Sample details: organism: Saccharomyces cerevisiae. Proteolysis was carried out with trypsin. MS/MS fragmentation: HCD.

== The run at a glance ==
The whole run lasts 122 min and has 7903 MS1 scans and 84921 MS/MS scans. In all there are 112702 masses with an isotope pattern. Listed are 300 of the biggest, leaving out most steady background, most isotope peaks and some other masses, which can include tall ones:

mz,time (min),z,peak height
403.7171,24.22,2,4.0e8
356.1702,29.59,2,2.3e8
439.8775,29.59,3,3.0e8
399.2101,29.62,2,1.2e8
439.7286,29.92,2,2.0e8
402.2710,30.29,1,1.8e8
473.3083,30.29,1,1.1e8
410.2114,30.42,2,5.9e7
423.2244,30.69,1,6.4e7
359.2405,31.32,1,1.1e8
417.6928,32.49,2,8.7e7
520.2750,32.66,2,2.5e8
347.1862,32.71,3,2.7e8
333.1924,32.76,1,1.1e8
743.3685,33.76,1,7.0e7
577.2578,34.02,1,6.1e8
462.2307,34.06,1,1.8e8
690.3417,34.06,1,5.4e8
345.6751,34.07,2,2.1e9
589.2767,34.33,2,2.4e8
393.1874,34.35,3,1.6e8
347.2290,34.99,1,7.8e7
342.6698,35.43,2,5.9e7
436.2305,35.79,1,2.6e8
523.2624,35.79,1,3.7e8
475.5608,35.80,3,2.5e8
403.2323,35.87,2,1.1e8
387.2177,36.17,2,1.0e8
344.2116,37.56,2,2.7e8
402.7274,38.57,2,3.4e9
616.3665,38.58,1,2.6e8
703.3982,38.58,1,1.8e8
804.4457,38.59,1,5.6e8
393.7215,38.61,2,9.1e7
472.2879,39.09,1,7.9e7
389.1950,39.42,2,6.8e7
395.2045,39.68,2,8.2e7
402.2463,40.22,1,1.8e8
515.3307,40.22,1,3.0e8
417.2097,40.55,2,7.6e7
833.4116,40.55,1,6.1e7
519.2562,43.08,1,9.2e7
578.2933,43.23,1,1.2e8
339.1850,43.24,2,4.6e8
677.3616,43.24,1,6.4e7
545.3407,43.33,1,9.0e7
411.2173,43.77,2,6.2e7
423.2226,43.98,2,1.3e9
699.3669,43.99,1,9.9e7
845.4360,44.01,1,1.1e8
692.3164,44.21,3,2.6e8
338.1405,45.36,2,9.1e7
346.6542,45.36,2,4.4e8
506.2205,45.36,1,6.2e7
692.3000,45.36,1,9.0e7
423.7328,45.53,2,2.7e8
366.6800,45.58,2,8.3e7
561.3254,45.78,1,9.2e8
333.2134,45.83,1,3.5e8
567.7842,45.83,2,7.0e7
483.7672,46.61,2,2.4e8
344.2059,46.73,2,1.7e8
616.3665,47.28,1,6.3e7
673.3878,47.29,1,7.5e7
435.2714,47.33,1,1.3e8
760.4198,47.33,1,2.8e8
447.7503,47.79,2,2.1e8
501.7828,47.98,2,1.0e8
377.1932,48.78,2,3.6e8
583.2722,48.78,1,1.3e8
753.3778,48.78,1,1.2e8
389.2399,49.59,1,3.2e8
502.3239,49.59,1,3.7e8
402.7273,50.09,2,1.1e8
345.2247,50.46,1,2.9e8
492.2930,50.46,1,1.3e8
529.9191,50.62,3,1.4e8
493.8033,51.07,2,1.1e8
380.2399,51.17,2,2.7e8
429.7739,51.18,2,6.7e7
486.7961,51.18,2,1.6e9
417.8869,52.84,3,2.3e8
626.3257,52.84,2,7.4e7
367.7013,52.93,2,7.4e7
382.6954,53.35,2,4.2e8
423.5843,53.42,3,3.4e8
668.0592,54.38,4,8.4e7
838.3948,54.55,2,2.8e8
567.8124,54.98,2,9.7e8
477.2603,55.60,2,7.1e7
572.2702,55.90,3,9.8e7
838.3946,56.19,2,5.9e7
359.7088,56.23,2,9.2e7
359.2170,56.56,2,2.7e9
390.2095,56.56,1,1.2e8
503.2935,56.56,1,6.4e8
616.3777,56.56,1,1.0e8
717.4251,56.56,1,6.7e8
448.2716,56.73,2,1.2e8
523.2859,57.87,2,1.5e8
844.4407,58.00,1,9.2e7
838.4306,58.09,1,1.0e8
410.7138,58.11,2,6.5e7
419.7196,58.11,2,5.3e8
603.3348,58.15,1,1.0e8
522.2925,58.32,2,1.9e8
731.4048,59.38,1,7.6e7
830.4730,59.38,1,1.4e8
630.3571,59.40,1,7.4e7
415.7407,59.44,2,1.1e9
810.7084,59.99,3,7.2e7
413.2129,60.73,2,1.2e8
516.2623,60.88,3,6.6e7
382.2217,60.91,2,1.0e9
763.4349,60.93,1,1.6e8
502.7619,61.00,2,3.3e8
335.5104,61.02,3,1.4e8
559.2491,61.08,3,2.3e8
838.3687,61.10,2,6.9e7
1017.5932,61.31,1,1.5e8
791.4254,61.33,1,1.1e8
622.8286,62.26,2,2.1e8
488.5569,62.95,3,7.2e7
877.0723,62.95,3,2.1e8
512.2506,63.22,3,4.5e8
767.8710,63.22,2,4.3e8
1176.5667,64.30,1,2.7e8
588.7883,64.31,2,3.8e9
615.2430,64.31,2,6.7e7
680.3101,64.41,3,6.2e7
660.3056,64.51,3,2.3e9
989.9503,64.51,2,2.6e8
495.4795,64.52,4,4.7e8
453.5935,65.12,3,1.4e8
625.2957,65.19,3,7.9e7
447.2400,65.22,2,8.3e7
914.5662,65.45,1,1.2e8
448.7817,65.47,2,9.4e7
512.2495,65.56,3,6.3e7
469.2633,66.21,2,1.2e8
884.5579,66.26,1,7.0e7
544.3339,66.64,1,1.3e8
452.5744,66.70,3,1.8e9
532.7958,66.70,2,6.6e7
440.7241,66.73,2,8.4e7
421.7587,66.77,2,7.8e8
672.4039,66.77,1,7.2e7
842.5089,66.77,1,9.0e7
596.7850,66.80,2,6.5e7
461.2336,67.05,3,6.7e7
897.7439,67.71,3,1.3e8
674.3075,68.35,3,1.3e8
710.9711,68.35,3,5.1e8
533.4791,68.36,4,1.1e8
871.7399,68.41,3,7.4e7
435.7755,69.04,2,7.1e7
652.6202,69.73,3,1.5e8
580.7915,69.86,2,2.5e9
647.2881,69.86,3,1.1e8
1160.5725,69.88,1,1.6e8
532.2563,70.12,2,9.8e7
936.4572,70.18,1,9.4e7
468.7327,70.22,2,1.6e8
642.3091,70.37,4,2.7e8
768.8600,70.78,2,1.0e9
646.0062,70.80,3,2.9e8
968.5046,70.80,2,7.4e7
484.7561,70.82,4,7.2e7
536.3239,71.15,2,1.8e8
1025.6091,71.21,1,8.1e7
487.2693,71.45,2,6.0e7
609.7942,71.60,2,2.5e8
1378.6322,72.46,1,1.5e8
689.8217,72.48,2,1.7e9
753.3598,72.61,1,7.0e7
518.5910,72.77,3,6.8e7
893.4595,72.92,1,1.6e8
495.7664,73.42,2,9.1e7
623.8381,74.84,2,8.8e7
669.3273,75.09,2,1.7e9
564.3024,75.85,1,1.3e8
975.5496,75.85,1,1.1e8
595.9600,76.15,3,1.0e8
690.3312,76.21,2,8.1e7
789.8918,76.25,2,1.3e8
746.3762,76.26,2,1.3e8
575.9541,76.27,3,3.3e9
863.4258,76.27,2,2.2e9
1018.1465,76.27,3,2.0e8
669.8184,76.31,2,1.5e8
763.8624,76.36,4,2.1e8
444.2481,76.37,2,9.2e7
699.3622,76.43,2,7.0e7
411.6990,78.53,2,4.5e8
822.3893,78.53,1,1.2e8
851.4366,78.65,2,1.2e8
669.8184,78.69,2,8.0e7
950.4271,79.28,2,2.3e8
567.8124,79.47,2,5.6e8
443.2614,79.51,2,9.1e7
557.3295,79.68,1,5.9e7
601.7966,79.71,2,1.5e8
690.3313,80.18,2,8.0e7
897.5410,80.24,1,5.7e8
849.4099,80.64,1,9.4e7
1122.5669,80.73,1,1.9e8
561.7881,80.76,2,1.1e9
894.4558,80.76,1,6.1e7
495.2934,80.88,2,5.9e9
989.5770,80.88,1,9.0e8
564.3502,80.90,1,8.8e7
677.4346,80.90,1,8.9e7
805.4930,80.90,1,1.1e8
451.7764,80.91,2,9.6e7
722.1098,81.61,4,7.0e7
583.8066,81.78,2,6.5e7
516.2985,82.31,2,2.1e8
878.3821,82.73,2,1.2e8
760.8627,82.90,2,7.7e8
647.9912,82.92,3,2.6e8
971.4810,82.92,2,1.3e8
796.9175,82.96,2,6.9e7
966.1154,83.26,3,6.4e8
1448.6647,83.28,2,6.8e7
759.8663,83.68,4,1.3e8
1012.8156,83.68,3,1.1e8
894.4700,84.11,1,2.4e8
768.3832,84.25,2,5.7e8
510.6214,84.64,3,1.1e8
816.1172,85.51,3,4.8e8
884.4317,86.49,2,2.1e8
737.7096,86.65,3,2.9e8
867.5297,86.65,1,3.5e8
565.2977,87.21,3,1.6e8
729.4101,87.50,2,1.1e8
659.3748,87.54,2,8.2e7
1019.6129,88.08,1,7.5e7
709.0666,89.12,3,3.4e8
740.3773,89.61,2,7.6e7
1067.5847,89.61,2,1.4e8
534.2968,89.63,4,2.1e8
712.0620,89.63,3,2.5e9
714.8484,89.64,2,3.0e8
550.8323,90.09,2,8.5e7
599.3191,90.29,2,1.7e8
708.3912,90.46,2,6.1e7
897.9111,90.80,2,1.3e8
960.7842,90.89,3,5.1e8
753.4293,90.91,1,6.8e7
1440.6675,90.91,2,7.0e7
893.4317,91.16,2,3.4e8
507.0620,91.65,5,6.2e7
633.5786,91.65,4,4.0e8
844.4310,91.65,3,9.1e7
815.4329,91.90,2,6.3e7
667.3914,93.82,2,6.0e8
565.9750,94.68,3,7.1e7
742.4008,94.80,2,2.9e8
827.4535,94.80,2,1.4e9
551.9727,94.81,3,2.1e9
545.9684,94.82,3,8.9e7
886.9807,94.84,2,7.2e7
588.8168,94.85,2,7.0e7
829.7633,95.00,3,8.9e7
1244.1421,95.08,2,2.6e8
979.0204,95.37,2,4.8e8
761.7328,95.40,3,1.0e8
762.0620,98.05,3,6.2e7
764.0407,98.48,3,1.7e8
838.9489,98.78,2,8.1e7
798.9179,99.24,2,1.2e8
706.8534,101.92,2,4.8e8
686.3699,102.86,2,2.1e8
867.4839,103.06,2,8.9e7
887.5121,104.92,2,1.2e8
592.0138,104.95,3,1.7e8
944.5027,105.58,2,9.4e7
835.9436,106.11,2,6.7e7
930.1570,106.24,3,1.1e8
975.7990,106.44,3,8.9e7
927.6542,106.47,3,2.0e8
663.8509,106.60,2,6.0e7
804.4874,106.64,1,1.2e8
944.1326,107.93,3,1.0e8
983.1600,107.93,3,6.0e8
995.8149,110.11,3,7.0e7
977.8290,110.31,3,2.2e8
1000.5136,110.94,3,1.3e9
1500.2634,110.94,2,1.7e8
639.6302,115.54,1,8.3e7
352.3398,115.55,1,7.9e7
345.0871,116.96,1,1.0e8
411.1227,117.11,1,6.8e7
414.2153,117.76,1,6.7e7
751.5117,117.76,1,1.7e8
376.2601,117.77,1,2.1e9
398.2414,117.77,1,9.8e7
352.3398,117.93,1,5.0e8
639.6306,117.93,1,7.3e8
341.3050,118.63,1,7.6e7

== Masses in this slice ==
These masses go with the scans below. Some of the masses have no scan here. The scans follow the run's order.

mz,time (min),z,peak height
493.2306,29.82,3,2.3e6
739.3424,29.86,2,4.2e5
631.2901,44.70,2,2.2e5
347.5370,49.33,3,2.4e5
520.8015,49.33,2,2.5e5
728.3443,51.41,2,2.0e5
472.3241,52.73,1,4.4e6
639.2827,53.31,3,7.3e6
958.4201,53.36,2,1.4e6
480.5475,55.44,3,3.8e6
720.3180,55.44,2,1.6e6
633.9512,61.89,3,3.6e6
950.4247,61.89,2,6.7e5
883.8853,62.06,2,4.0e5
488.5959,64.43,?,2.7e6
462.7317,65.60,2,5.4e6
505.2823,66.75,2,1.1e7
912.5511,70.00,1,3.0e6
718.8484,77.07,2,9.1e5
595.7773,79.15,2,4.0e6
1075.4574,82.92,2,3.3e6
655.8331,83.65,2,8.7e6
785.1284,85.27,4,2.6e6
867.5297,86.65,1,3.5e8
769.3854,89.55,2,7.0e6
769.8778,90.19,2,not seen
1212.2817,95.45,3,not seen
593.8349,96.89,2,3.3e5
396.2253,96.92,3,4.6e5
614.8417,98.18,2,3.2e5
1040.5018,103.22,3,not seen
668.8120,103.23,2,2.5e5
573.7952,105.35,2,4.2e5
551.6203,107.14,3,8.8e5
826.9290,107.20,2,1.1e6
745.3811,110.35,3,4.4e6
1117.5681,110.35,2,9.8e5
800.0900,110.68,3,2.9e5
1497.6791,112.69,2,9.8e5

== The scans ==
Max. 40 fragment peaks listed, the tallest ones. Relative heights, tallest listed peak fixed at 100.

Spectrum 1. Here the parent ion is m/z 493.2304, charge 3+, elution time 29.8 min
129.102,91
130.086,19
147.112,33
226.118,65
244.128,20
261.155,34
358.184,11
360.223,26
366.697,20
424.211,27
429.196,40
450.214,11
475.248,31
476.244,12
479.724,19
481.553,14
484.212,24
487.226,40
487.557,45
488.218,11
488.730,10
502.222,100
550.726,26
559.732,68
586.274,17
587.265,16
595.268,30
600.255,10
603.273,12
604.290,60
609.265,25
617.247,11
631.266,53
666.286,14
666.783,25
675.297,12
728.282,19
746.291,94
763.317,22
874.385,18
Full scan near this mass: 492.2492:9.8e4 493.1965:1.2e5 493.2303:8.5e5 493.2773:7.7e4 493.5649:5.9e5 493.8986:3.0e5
First choice: ERTDEDKEDVNK [99%]
What each peak is:
502.222,b4
746.291,b6
129.102,y1-H2O
559.732,b9++
604.290,y5
631.266,b5
487.557,parent-NH3+++
487.226,parent-H2O+++
261.155,y2
147.112,y1
475.248,y4
424.211,y7++
550.726,b9-H2O++
360.223,y3
609.265,b10++
484.212,b4-H2O
366.697,y6++
244.128,y2-NH3
479.724,y8-H2O++
728.282,b6-H2O
130.086,y1-NH3
874.385,b7
587.265,y5-NH3
666.286,b11++
603.273,a5
358.184,y6-NH3++
450.214,y11+++
488.730,y8++
600.255,b10-H2O++

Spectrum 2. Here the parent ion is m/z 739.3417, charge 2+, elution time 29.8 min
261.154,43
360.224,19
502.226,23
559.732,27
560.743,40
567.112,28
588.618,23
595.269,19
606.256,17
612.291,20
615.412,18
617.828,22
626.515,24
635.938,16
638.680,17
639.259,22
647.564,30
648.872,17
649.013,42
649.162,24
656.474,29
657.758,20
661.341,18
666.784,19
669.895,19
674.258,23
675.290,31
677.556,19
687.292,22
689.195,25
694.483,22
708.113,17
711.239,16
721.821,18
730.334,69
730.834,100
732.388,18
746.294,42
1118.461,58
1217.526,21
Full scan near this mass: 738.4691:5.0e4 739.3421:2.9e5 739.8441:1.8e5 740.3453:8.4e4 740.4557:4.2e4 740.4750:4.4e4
The same neutral mass as scan 1, in a different charge state and at about the same time. The peaks in common include that scan's b4, b6, b9++, y2 and y3.
First choice: ERTDEDKEDVNK [90%]
What each peak is:
730.834,parent-NH3++
730.334,parent-H2O++
1118.461,b9
261.154,y2
746.294,b6
559.732,b9++
502.226,b4
1217.526,b10
360.224,y3
732.388,y6

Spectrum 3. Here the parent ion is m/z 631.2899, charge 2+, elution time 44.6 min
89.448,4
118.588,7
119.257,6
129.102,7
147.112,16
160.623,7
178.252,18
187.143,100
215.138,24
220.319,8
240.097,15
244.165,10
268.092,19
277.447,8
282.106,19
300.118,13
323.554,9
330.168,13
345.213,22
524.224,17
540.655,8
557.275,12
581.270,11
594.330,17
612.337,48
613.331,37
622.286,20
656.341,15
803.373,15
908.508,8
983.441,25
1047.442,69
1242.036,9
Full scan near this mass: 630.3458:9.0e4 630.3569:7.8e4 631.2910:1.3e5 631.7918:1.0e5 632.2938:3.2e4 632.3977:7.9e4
First choice: TIDEM(ox)VGHSEK [99%]
What each peak is:
187.143,a2
1047.442,y9
983.441,y9-CH4SO
215.138,b2
622.286,parent-H2O++
524.224,y9++
147.112,y1
803.373,y7
656.341,y6
330.168,b3
557.275,y5
129.102,y1-H2O

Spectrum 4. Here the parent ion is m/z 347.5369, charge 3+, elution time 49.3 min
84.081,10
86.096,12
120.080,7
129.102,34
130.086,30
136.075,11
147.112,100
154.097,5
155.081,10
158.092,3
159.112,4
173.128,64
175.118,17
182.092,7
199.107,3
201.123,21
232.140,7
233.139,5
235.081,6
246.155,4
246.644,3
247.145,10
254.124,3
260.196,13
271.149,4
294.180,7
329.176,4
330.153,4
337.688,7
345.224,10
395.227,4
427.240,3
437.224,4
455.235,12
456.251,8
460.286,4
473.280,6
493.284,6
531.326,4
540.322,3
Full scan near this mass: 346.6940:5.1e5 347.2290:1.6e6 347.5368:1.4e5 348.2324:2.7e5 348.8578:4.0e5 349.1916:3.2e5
First choice: NRPSIQVAR [99%]
What each peak is:
175.118,y1
455.235,b4
86.096,L/I immonium
345.224,y3
456.251,y4-NH3
473.280,y4
246.155,y2
437.224,b4-H2O
271.149,b2
427.240,a4
254.124,b2-NH3
158.092,y1-NH3

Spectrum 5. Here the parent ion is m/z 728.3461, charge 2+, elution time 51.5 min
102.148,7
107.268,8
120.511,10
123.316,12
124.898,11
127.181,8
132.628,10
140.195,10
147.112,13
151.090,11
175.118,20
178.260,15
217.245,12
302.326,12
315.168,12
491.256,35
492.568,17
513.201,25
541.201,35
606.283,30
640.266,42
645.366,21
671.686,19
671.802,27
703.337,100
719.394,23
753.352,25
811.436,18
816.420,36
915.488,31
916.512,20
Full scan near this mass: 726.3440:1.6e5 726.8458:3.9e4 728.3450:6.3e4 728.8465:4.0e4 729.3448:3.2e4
First choice: SNDSHVLPN(deam)GGTTR [90%]
What each peak is:
703.337,y7
640.266,b6
816.420,y8
541.201,b5
491.256,y5
915.488,y9
606.283,y6
753.352,b7
513.201,a5
175.118,y1

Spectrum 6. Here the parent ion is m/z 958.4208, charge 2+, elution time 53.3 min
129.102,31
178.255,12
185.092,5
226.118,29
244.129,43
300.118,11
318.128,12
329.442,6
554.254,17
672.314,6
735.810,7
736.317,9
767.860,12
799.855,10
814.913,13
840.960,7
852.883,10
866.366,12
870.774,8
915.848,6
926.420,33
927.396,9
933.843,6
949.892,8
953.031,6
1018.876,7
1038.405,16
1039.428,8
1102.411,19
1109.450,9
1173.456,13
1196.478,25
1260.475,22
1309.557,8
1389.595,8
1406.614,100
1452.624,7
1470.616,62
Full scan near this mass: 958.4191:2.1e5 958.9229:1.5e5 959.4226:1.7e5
First choice: TTDKPLSAGDM(ox)NDEYSR [90%]
What each peak is:
1406.614,y13-CH4SO
1470.616,y13
926.420,parent-CH4SO++
1196.478,y11-CH4SO
1260.475,y11
1102.411,y9
554.254,y4
1038.405,y9-CH4SO
318.128,b3
767.860,y14-CH4SO++
866.366,y7-CH4SO
300.118,b3-H2O
799.855,y14++
1109.450,y10-CH4SO
736.317,y13++ isotope
1309.557,y12-CH4SO
735.810,y13++
185.092,b2-H2O

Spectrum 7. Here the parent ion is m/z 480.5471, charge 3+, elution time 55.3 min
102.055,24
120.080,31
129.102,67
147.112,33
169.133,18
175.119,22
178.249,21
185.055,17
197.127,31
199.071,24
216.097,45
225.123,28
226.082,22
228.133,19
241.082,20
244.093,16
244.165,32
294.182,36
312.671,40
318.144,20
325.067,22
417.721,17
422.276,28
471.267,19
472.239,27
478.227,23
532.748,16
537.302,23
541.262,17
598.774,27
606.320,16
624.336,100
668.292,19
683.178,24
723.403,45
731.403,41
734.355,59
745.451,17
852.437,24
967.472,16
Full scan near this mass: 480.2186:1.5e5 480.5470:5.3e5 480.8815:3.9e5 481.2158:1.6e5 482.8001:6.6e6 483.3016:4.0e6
First choice: NEDNDEVSDKFK [99%]
What each peak is:
624.336,y5
129.102,y1-H2O
216.097,a2
723.403,y6
312.671,y5++
294.182,y2
147.112,y1
120.080,F immonium
422.276,y3
598.774,y10++
102.055,E immonium
478.227,SDKF internal
537.302,y4
226.082,b2-H2O
417.721,y7-H2O++
541.262,y9++
967.472,y8
606.320,y5-H2O
244.093,b2
532.748,y9-NH3++

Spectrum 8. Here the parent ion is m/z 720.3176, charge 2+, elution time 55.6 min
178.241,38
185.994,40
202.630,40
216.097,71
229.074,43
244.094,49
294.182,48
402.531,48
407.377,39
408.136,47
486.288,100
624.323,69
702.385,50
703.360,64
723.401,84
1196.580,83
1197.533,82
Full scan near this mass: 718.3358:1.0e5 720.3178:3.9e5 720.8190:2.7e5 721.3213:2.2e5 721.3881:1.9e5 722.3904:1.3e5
The same neutral mass as scan 7, at another charge and at about the same time. The peaks in common include scan 7's b2, y2, y5 and y6.
First choice: NEDNDEVSDKFK [90%]
What each peak is:
723.401,y6
216.097,a2
624.323,y5
244.094,b2
294.182,y2

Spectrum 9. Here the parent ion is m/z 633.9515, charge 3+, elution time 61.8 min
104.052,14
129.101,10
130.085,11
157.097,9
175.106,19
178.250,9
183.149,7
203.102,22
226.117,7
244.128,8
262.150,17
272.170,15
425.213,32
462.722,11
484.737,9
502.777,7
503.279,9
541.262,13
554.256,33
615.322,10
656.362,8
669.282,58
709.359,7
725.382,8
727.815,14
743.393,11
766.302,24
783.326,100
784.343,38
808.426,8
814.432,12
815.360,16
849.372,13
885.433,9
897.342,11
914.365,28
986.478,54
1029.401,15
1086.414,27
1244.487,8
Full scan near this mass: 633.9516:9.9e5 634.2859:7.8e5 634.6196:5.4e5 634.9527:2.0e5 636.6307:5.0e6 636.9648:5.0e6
Against scan 6, this peptide measures about 15.99 Da lighter. Shared peaks include scan 6's y4. Moved by the same mass, divided by the ion's charge: scan 6's y9 to 1086.414, y11 to 1244.487, y13++ to 727.815.
First choice: TTDKPLSAGDMNDEYSR [99%]
What each peak is:
783.326,y6
669.282,y5
986.478,b10
554.256,y4
425.213,y3
914.365,y7
1086.414,y9
766.302,y6-NH3
203.102,b2
175.106,a2
262.150,y2
1029.401,y8
104.052,M immonium
727.815,y13++
541.262,PLSAGD internal
849.372,y15++
814.432,b8
897.342,y7-NH3
743.393,b7
484.737,b10-H2O++
656.362,b6
725.382,b7-H2O
1244.487,y11
244.128,DK internal

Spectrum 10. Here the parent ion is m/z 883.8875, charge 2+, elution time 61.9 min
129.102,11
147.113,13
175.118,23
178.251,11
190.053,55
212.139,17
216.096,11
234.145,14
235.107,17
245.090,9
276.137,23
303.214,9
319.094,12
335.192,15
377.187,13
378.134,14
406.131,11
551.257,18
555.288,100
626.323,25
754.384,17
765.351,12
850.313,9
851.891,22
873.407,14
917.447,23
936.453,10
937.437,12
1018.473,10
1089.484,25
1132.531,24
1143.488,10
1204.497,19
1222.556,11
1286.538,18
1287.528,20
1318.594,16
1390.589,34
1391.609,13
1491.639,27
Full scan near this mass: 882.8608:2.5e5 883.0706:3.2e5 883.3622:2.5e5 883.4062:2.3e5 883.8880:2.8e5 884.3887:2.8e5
First choice: M(ox)KTWDTDEYYDRK [99%]
What each peak is:
1390.589,y10
1491.639,y11
1089.484,y8
276.137,b2
851.891,parent-CH4SO++
212.139,b2-CH4SO
873.407,y6
147.113,y1
377.187,b3
129.102,y1-H2O
303.214,y2

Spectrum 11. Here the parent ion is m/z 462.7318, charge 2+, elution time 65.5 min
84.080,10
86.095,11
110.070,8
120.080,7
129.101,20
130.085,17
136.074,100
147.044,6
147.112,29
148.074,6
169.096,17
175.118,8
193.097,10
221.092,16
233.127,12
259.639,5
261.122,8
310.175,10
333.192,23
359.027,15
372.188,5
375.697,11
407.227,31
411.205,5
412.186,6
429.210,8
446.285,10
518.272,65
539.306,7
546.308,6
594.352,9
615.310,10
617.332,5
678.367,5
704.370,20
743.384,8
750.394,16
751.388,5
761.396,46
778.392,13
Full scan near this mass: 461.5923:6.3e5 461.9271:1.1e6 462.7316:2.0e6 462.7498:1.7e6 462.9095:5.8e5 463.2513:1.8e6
First choice: YGSANVWK [99%]
What each peak is:
136.074,Y immonium
761.396,y7
147.112,y1
333.192,y2
129.101,y1-H2O
704.370,y6
130.085,y1-NH3
221.092,b2
84.080,K-NH3 immonium
193.097,a2
743.384,y7-H2O
546.308,y4
372.188,SANV internal
617.332,y5

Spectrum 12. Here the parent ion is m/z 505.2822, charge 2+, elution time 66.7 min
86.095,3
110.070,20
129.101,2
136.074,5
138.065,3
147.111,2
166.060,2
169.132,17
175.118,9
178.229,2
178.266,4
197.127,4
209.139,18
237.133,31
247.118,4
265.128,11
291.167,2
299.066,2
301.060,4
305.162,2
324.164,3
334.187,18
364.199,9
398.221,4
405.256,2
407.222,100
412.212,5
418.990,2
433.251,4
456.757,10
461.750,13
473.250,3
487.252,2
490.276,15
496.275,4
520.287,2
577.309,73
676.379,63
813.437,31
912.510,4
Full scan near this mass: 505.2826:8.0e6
First choice: PVHVSPAFR [99%]
What each peak is:
407.222,y7++
577.309,y5
676.379,y6
813.437,y7
237.133,VH internal
110.070,H immonium
334.187,b3
209.139,VH-CO internal
169.132,a2
490.276,y4
456.757,y8++
175.118,y1
197.127,b2
433.251,b4
912.510,y8
398.221,y7-H2O++
496.275,parent-H2O++
473.250,y4-NH3
324.164,HVS internal
520.287,b5
305.162,y2-NH3

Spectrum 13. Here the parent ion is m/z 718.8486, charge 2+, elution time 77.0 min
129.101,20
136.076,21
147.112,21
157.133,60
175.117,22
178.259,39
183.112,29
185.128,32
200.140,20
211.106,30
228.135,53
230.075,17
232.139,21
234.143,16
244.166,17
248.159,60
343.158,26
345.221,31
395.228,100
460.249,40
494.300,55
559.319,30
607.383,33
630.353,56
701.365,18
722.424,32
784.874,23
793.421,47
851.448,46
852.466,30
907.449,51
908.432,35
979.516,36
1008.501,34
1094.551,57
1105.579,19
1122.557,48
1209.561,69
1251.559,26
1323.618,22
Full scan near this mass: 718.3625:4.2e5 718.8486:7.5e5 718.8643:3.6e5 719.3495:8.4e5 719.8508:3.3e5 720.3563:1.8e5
First choice: LNDDQEDIVFTK [99%]
What each peak is:
395.228,y3
1209.561,y10
248.159,y2
1094.551,y9
494.300,y4
228.135,b2
851.448,y7
979.516,y8
607.383,y5
211.106,b2-NH3
343.158,b3
1323.618,y11
147.112,y1
200.140,a2
129.101,y1-H2O
230.075,ND internal

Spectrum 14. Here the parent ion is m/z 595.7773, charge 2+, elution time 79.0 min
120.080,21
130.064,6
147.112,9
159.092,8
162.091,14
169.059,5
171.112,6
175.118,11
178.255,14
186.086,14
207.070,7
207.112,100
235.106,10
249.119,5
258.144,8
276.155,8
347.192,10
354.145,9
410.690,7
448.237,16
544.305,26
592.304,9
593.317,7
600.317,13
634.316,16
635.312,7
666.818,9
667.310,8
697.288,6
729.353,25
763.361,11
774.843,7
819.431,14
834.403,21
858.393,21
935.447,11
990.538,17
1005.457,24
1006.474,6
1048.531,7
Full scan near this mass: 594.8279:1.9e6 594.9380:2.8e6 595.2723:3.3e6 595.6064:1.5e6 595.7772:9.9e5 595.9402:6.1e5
First choice: ANFEEYYVR [99%]
What each peak is:
729.353,y5
1005.457,y7
858.393,y6
120.080,F immonium
186.086,b2
600.317,y4
175.118,y1
169.059,b2-NH3

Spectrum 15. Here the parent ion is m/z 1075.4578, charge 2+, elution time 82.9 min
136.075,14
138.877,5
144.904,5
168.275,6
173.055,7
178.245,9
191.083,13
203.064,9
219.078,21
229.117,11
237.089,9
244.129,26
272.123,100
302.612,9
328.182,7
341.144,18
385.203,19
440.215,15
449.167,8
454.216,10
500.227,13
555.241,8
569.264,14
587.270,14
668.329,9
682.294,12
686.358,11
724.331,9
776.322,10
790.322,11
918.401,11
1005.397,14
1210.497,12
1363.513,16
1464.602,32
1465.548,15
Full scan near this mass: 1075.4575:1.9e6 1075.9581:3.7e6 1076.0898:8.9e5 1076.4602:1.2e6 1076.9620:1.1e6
First choice: DGVLDSVTDQDSKDSTYSMS [90%]
What each peak is:
272.123,b3
1464.602,y13
244.129,a3
219.078,y2-H2O
385.203,b4
1363.513,y12
569.264,b6-H2O
1005.397,y9
136.075,Y immonium
587.270,b6
500.227,b5
918.401,y8
229.117,LD internal
237.089,y2
203.064,DS internal
668.329,b7-H2O
328.182,VLD internal
173.055,b2

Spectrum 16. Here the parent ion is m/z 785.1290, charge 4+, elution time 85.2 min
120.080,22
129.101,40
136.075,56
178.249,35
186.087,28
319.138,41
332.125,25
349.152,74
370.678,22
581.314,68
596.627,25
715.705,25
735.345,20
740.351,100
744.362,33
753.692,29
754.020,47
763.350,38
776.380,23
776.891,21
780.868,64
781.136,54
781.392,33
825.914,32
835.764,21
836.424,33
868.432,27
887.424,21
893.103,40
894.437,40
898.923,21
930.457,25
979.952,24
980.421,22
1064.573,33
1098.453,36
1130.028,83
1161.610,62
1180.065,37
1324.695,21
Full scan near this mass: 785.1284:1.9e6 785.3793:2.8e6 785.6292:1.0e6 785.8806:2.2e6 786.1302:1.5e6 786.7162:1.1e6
First choice: QGYLGNFVNN[+0.9840]EIHYYYPPVKPQGC[+71.0371]HK [40%]; alternatively QGYLGNFVN[+0.9840]NEIHYYYPPVKPQGC[+71.0371]HK [40%]; alternatively QGYLGN[+0.9840]FVNNEIHYYYPPVKPQGC[+71.0371]HK [5%]
The peaks do not settle the modification site.
What each peak is, taking the likeliest candidate:
740.351,y6
1130.028,y18++
349.152,b3
581.314,y10++
780.868,parent-NH3++++
1161.610,y10
136.075,Y immonium
754.020,y18+++ isotope
319.138,GNF internal
129.101,y1-H2O
894.437,y14++
763.350,b7-NH3
744.362,b13++
1064.573,y9
825.914,y13++
753.692,y18+++
186.087,b2
868.432,y7
596.627,y14+++
332.125,b3-NH3
930.457,y23+++
979.952,b16-H2O++
120.080,F immonium
980.421,b16-NH3++
370.678,y6++
1324.695,y11
735.345,b13-H2O++

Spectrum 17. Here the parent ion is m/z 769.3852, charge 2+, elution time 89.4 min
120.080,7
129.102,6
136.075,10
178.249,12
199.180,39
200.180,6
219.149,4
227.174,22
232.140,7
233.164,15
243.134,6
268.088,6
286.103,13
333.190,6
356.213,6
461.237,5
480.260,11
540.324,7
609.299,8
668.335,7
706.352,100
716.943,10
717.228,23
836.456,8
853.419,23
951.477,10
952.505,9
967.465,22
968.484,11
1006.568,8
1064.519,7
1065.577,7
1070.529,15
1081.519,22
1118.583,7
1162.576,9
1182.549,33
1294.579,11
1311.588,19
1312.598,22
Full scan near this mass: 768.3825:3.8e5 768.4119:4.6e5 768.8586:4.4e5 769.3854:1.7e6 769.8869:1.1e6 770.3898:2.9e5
First choice: LLETNNFPEFTGR [99%]
What each peak is:
706.352,y6
199.180,a2
1182.549,y10
853.419,y7
227.174,b2
1312.598,y11 isotope
1081.519,y9
967.465,y8
1311.588,y11
480.260,y4
1294.579,y11-NH3
609.299,y5
120.080,F immonium
232.140,y2
668.335,b6-NH3
243.134,LE internal
333.190,y3
356.213,b3

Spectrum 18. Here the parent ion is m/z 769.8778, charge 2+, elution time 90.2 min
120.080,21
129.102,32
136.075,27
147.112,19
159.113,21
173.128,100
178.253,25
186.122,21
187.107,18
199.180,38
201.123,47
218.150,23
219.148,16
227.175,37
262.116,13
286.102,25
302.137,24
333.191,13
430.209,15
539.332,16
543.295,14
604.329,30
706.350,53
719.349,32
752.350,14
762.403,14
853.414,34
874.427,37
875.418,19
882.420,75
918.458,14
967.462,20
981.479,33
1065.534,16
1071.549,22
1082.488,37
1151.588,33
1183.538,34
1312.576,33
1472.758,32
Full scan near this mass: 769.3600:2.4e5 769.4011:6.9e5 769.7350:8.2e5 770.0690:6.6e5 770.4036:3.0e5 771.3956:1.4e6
Compared with scan 17, this peptide measures about 0.99 Da heavier. Shared peaks include scan 17's b2, y3, y6, y7 and y8. Moved by the same mass: that scan's y9 to 1082.488, y10 to 1183.538, y11 to 1312.576.
First choice: LLETN(deam)NFPEFTGR [98%]
What each peak is:
706.350,y6
199.180,a2
227.175,b2
1082.488,y9
853.414,y7
1183.538,y10
1312.576,y11
120.080,F immonium
967.462,y8
333.191,y3

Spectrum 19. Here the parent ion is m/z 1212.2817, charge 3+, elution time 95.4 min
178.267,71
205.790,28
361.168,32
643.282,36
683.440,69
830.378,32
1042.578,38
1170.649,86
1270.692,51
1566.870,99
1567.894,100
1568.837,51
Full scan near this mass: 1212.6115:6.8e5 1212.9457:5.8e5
First choice: VSGSIAIC[+71.0371]GTDYPGSENM[+15.9949]VVPTVVGAGSSQPINVIK isolated at M+1 [55%]; alternatively VSGSIAIC[+71.0371]GTDYP[+15.9949]GSENMVVPTVVGAGSSQPINVIK isolated at M+1 [5%]
The peaks do not settle the modification site.
What each peak is, taking the likeliest candidate:
1566.870,y16
1170.649,y12
683.440,y6
1042.578,y10

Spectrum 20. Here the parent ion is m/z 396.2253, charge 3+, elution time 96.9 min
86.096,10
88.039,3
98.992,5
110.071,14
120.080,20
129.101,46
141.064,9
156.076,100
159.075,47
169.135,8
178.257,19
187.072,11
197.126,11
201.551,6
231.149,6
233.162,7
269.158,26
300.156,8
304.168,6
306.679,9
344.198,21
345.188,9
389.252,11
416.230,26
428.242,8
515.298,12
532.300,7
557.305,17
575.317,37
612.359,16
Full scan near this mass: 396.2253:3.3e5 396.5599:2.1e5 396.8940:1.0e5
First choice: DAIKFPVFIH [99%]
What each peak is:
156.076,y1
159.075,a2
575.317,b5
269.158,y2
416.230,y3
344.198,FPV internal
120.080,F immonium
557.305,b5-H2O
612.359,y5
110.071,H immonium
515.298,y4
187.072,b2
389.252,IKF internal
86.096,L/I immonium
306.679,y5++
300.156,b3
428.242,b4
88.039,a1

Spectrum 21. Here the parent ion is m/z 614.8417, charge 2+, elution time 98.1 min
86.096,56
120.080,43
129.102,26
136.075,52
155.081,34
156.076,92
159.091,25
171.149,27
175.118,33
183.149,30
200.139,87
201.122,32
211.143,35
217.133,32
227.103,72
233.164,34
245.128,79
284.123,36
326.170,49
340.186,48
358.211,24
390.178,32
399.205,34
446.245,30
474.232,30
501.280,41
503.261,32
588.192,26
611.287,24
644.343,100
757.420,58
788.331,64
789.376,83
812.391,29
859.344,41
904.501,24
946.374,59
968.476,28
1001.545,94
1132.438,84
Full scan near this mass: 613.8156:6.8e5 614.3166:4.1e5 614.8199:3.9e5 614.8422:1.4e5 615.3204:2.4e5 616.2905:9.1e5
First choice: NLPFLPTPMAK [99%]
What each peak is:
644.343,y6
1001.545,y9
200.139,a2
757.420,y7
86.096,L/I immonium
120.080,F immonium
501.280,y9++
201.122,y2-NH3
446.245,y4
129.102,y1-H2O
904.501,y8
358.211,LPF internal

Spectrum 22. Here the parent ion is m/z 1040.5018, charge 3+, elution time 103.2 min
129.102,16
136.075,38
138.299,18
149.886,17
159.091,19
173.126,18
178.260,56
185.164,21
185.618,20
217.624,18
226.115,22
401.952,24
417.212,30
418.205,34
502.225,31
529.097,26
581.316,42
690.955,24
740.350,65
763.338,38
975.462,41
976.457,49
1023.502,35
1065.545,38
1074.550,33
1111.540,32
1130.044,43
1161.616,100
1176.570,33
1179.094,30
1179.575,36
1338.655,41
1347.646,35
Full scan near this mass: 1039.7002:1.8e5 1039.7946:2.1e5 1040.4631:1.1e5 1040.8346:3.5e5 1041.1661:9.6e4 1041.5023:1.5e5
First choice: QGYLGN[-17.0265]FVNNEIHYYYPPVKPQGC[+71.0371]HK [15%]; alternatively QGYLGNFVNN[-17.0265]EIHYYYPPVKPQGC[+71.0371]HK [10%]; alternatively QGYLGNFVN[-17.0265]NEIHYYYPPVKPQGC[+71.0371]HK [5%]
The peaks do not settle the modification site.
What each peak is, taking the likeliest candidate:
1161.616,y10
740.350,y6
976.457,b9
581.316,y10++
136.075,Y immonium
763.338,b7
502.225,b5-NH3
1179.094,y19++
129.102,y1-H2O

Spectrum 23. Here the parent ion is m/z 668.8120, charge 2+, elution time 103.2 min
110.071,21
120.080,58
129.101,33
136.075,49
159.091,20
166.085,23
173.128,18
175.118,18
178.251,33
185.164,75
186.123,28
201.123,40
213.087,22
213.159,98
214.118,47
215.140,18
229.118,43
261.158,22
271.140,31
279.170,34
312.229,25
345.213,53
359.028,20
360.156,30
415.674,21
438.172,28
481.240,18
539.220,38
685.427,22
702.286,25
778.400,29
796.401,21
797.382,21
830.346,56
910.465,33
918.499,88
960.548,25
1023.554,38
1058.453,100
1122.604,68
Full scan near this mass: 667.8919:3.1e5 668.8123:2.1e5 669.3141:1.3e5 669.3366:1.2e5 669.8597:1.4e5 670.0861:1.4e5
First choice: DNHATYQLDLF [99%]
What each peak is:
1058.453,b9
120.080,F immonium
830.346,b7
136.075,Y immonium
539.220,b5
279.170,y2
438.172,b4
702.286,b6
166.085,y1
261.158,y2-H2O
415.674,b7++
110.071,H immonium

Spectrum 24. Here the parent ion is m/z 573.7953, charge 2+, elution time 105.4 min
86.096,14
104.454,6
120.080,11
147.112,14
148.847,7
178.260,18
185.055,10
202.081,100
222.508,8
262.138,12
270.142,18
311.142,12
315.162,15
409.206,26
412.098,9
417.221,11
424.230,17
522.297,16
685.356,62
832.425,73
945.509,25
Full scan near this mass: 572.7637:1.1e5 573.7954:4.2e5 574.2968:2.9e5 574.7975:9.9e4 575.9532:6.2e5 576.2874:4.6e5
First choice: SNIFYLFDK [99%]
What each peak is:
202.081,b2
832.425,y6
685.356,y5
409.206,y3
945.509,y7
522.297,y4
315.162,b3
147.112,y1
86.096,L/I immonium
262.138,y2
120.080,F immonium
185.055,b2-NH3

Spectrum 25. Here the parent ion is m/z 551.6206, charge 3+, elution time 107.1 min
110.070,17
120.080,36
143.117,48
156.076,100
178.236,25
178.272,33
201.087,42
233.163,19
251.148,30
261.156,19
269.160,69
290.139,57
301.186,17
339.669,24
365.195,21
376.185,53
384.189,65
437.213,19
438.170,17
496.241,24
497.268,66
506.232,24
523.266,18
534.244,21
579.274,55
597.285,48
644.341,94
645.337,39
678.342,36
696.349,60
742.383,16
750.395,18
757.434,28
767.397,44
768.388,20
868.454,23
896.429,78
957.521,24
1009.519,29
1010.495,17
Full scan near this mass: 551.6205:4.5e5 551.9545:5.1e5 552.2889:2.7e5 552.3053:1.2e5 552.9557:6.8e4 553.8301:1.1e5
First choice: HLNMTVAELFLDIH [99%]
What each peak is:
156.076,y1
644.341,y5
896.429,b8
269.160,y2
497.268,y4
384.189,y3
696.349,b6
290.139,b5-H2O++
579.274,b5-H2O
376.185,FLD internal
597.285,b5
767.397,b7
201.087,AE internal
120.080,F immonium
678.342,b6-H2O
251.148,b2
1009.519,b9
757.434,y6
957.521,y8
496.241,b4
339.669,b6-H2O++
868.454,y7-H2O
365.195,b3
110.070,H immonium

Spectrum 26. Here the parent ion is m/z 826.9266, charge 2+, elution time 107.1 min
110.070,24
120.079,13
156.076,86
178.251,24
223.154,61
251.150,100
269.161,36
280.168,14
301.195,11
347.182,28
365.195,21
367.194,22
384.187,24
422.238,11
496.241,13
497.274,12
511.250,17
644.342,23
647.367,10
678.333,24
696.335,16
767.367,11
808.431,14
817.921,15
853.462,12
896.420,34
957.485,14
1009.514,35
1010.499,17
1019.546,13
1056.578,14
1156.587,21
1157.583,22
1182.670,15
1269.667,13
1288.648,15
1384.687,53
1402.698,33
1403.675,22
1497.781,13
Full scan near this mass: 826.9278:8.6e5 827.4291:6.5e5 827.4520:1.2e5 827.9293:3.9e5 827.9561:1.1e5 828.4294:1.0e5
Same neutral mass as scan 25, in a different charge state and at about the same time. Recurring here: that scan's b4, b8, b9, y1, y2, y3, y4 and y5.
First choice: HLNMTVAELFLDIH [99%]
What each peak is:
251.150,b2
156.076,y1
223.154,a2
1384.687,b12
269.161,y2
1009.514,b9
896.420,b8
1402.698,y12
347.182,b3-H2O
384.187,y3
678.333,b6-H2O
110.070,H immonium
644.342,y5
1157.583,b10 isotope
365.195,b3
1156.587,b10
817.921,parent-H2O++
1288.648,y11
1056.578,y9
120.079,F immonium
1497.781,b13
1269.667,b11
496.241,b4
497.274,y4

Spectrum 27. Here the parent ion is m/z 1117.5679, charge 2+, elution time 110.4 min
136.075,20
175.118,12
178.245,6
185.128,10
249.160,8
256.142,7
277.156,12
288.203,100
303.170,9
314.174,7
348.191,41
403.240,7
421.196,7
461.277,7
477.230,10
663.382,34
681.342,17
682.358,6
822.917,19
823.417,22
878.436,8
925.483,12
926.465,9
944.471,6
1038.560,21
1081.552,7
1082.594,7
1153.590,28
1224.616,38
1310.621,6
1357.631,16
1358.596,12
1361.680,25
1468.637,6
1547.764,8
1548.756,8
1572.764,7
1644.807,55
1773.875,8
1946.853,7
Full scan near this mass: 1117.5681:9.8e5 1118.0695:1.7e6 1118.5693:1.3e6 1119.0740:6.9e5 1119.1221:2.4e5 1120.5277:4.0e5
First choice: ALYLEPWHADIFDFIDIR [99%]
What each peak is:
288.203,y2
1644.807,y13
348.191,b3
1224.616,y10
663.382,y5
1153.590,y9
1361.680,y11
823.417,y13++ isotope
1038.560,y8
136.075,Y immonium
822.917,y13++
681.342,y11++
277.156,LY internal
925.483,y7
175.118,y1
185.128,b2
1548.756,y12 isotope
249.160,LY-CO internal
878.436,y14-H2O++
1547.764,y12
1773.875,y14
461.277,b4
421.196,PWH internal
1081.552,b9

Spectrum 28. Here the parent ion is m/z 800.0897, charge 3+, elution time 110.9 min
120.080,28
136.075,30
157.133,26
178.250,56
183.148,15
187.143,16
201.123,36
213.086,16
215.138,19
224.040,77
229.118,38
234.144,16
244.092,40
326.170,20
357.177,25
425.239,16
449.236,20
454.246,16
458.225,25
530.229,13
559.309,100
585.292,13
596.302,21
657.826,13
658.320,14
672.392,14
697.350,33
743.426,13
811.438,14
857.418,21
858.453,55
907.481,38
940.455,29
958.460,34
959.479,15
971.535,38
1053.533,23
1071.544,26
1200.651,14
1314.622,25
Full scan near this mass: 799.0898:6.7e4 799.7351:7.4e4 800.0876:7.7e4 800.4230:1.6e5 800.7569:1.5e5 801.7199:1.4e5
First choice: TAGYHVDLTIQDLLDAIPDISK [99%]
What each peak is:
559.309,y5
858.453,y8
244.092,QD internal
229.118,DL internal
971.535,y9
201.123,IS internal
958.460,b9
136.075,Y immonium
940.455,b9-H2O
1071.544,b10
1314.622,b12
357.177,IQD internal
458.225,TIQD internal
1053.533,b10-H2O
857.418,b8
326.170,IPD internal
215.138,LT internal
234.144,y2
213.086,PD internal
187.143,LT-CO internal
672.392,y6
743.426,y7
530.229,b5
657.826,b12++

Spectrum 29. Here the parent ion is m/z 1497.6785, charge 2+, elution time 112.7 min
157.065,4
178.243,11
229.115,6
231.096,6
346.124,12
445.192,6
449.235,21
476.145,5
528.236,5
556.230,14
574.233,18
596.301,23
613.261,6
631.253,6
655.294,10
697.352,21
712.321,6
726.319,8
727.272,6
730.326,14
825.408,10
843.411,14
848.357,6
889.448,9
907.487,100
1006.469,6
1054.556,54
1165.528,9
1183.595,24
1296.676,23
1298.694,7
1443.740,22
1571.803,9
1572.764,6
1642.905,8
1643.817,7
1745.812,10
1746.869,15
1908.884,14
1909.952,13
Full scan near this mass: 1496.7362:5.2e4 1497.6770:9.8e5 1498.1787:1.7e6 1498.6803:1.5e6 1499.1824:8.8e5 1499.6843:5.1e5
First choice: not identified

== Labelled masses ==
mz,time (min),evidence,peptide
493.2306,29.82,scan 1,ERTDEDKEDVNK
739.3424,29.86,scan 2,ERTDEDKEDVNK
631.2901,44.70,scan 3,TIDEM(ox)VGHSEK
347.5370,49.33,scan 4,NRPSIQVAR
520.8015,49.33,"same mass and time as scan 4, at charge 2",NRPSIQVAR
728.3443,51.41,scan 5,SNDSHVLPN(deam)GGTTR
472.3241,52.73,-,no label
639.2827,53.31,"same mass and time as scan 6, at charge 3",TTDKPLSAGDM(ox)NDEYSR
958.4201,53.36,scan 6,TTDKPLSAGDM(ox)NDEYSR
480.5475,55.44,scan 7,NEDNDEVSDKFK
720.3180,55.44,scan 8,NEDNDEVSDKFK
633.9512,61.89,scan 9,TTDKPLSAGDMNDEYSR
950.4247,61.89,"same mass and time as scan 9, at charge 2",TTDKPLSAGDMNDEYSR
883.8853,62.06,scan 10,M(ox)KTWDTDEYYDRK
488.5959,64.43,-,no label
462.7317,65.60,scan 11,YGSANVWK
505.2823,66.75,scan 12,PVHVSPAFR
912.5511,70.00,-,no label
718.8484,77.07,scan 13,LNDDQEDIVFTK
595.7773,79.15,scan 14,ANFEEYYVR
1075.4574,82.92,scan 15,DGVLDSVTDQDSKDSTYSMS
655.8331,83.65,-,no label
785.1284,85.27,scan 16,QGYLGNFVNN[+0.9840]EIHYYYPPVKPQGC[+71.0371]HK (site uncertain)
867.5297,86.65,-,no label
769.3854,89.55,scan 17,LLETNNFPEFTGR
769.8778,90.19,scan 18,LLETN(deam)NFPEFTGR
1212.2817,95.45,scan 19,VSGSIAIC[+71.0371]GTDYPGSENM[+15.9949]VVPTVVGAGSSQPINVIK isolated at M+1 (uncertain)
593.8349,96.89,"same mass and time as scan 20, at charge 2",DAIKFPVFIH
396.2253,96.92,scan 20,DAIKFPVFIH
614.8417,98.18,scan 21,NLPFLPTPMAK
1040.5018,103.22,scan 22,QGYLGN[-17.0265]FVNNEIHYYYPPVKPQGC[+71.0371]HK (only a guess)
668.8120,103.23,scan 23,DNHATYQLDLF
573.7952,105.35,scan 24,SNIFYLFDK
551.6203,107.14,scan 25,HLNMTVAELFLDIH
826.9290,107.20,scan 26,HLNMTVAELFLDIH
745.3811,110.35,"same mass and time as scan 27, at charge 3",ALYLEPWHADIFDFIDIR
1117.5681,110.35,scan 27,ALYLEPWHADIFDFIDIR
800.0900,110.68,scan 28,TAGYHVDLTIQDLLDAIPDISK
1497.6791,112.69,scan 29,no label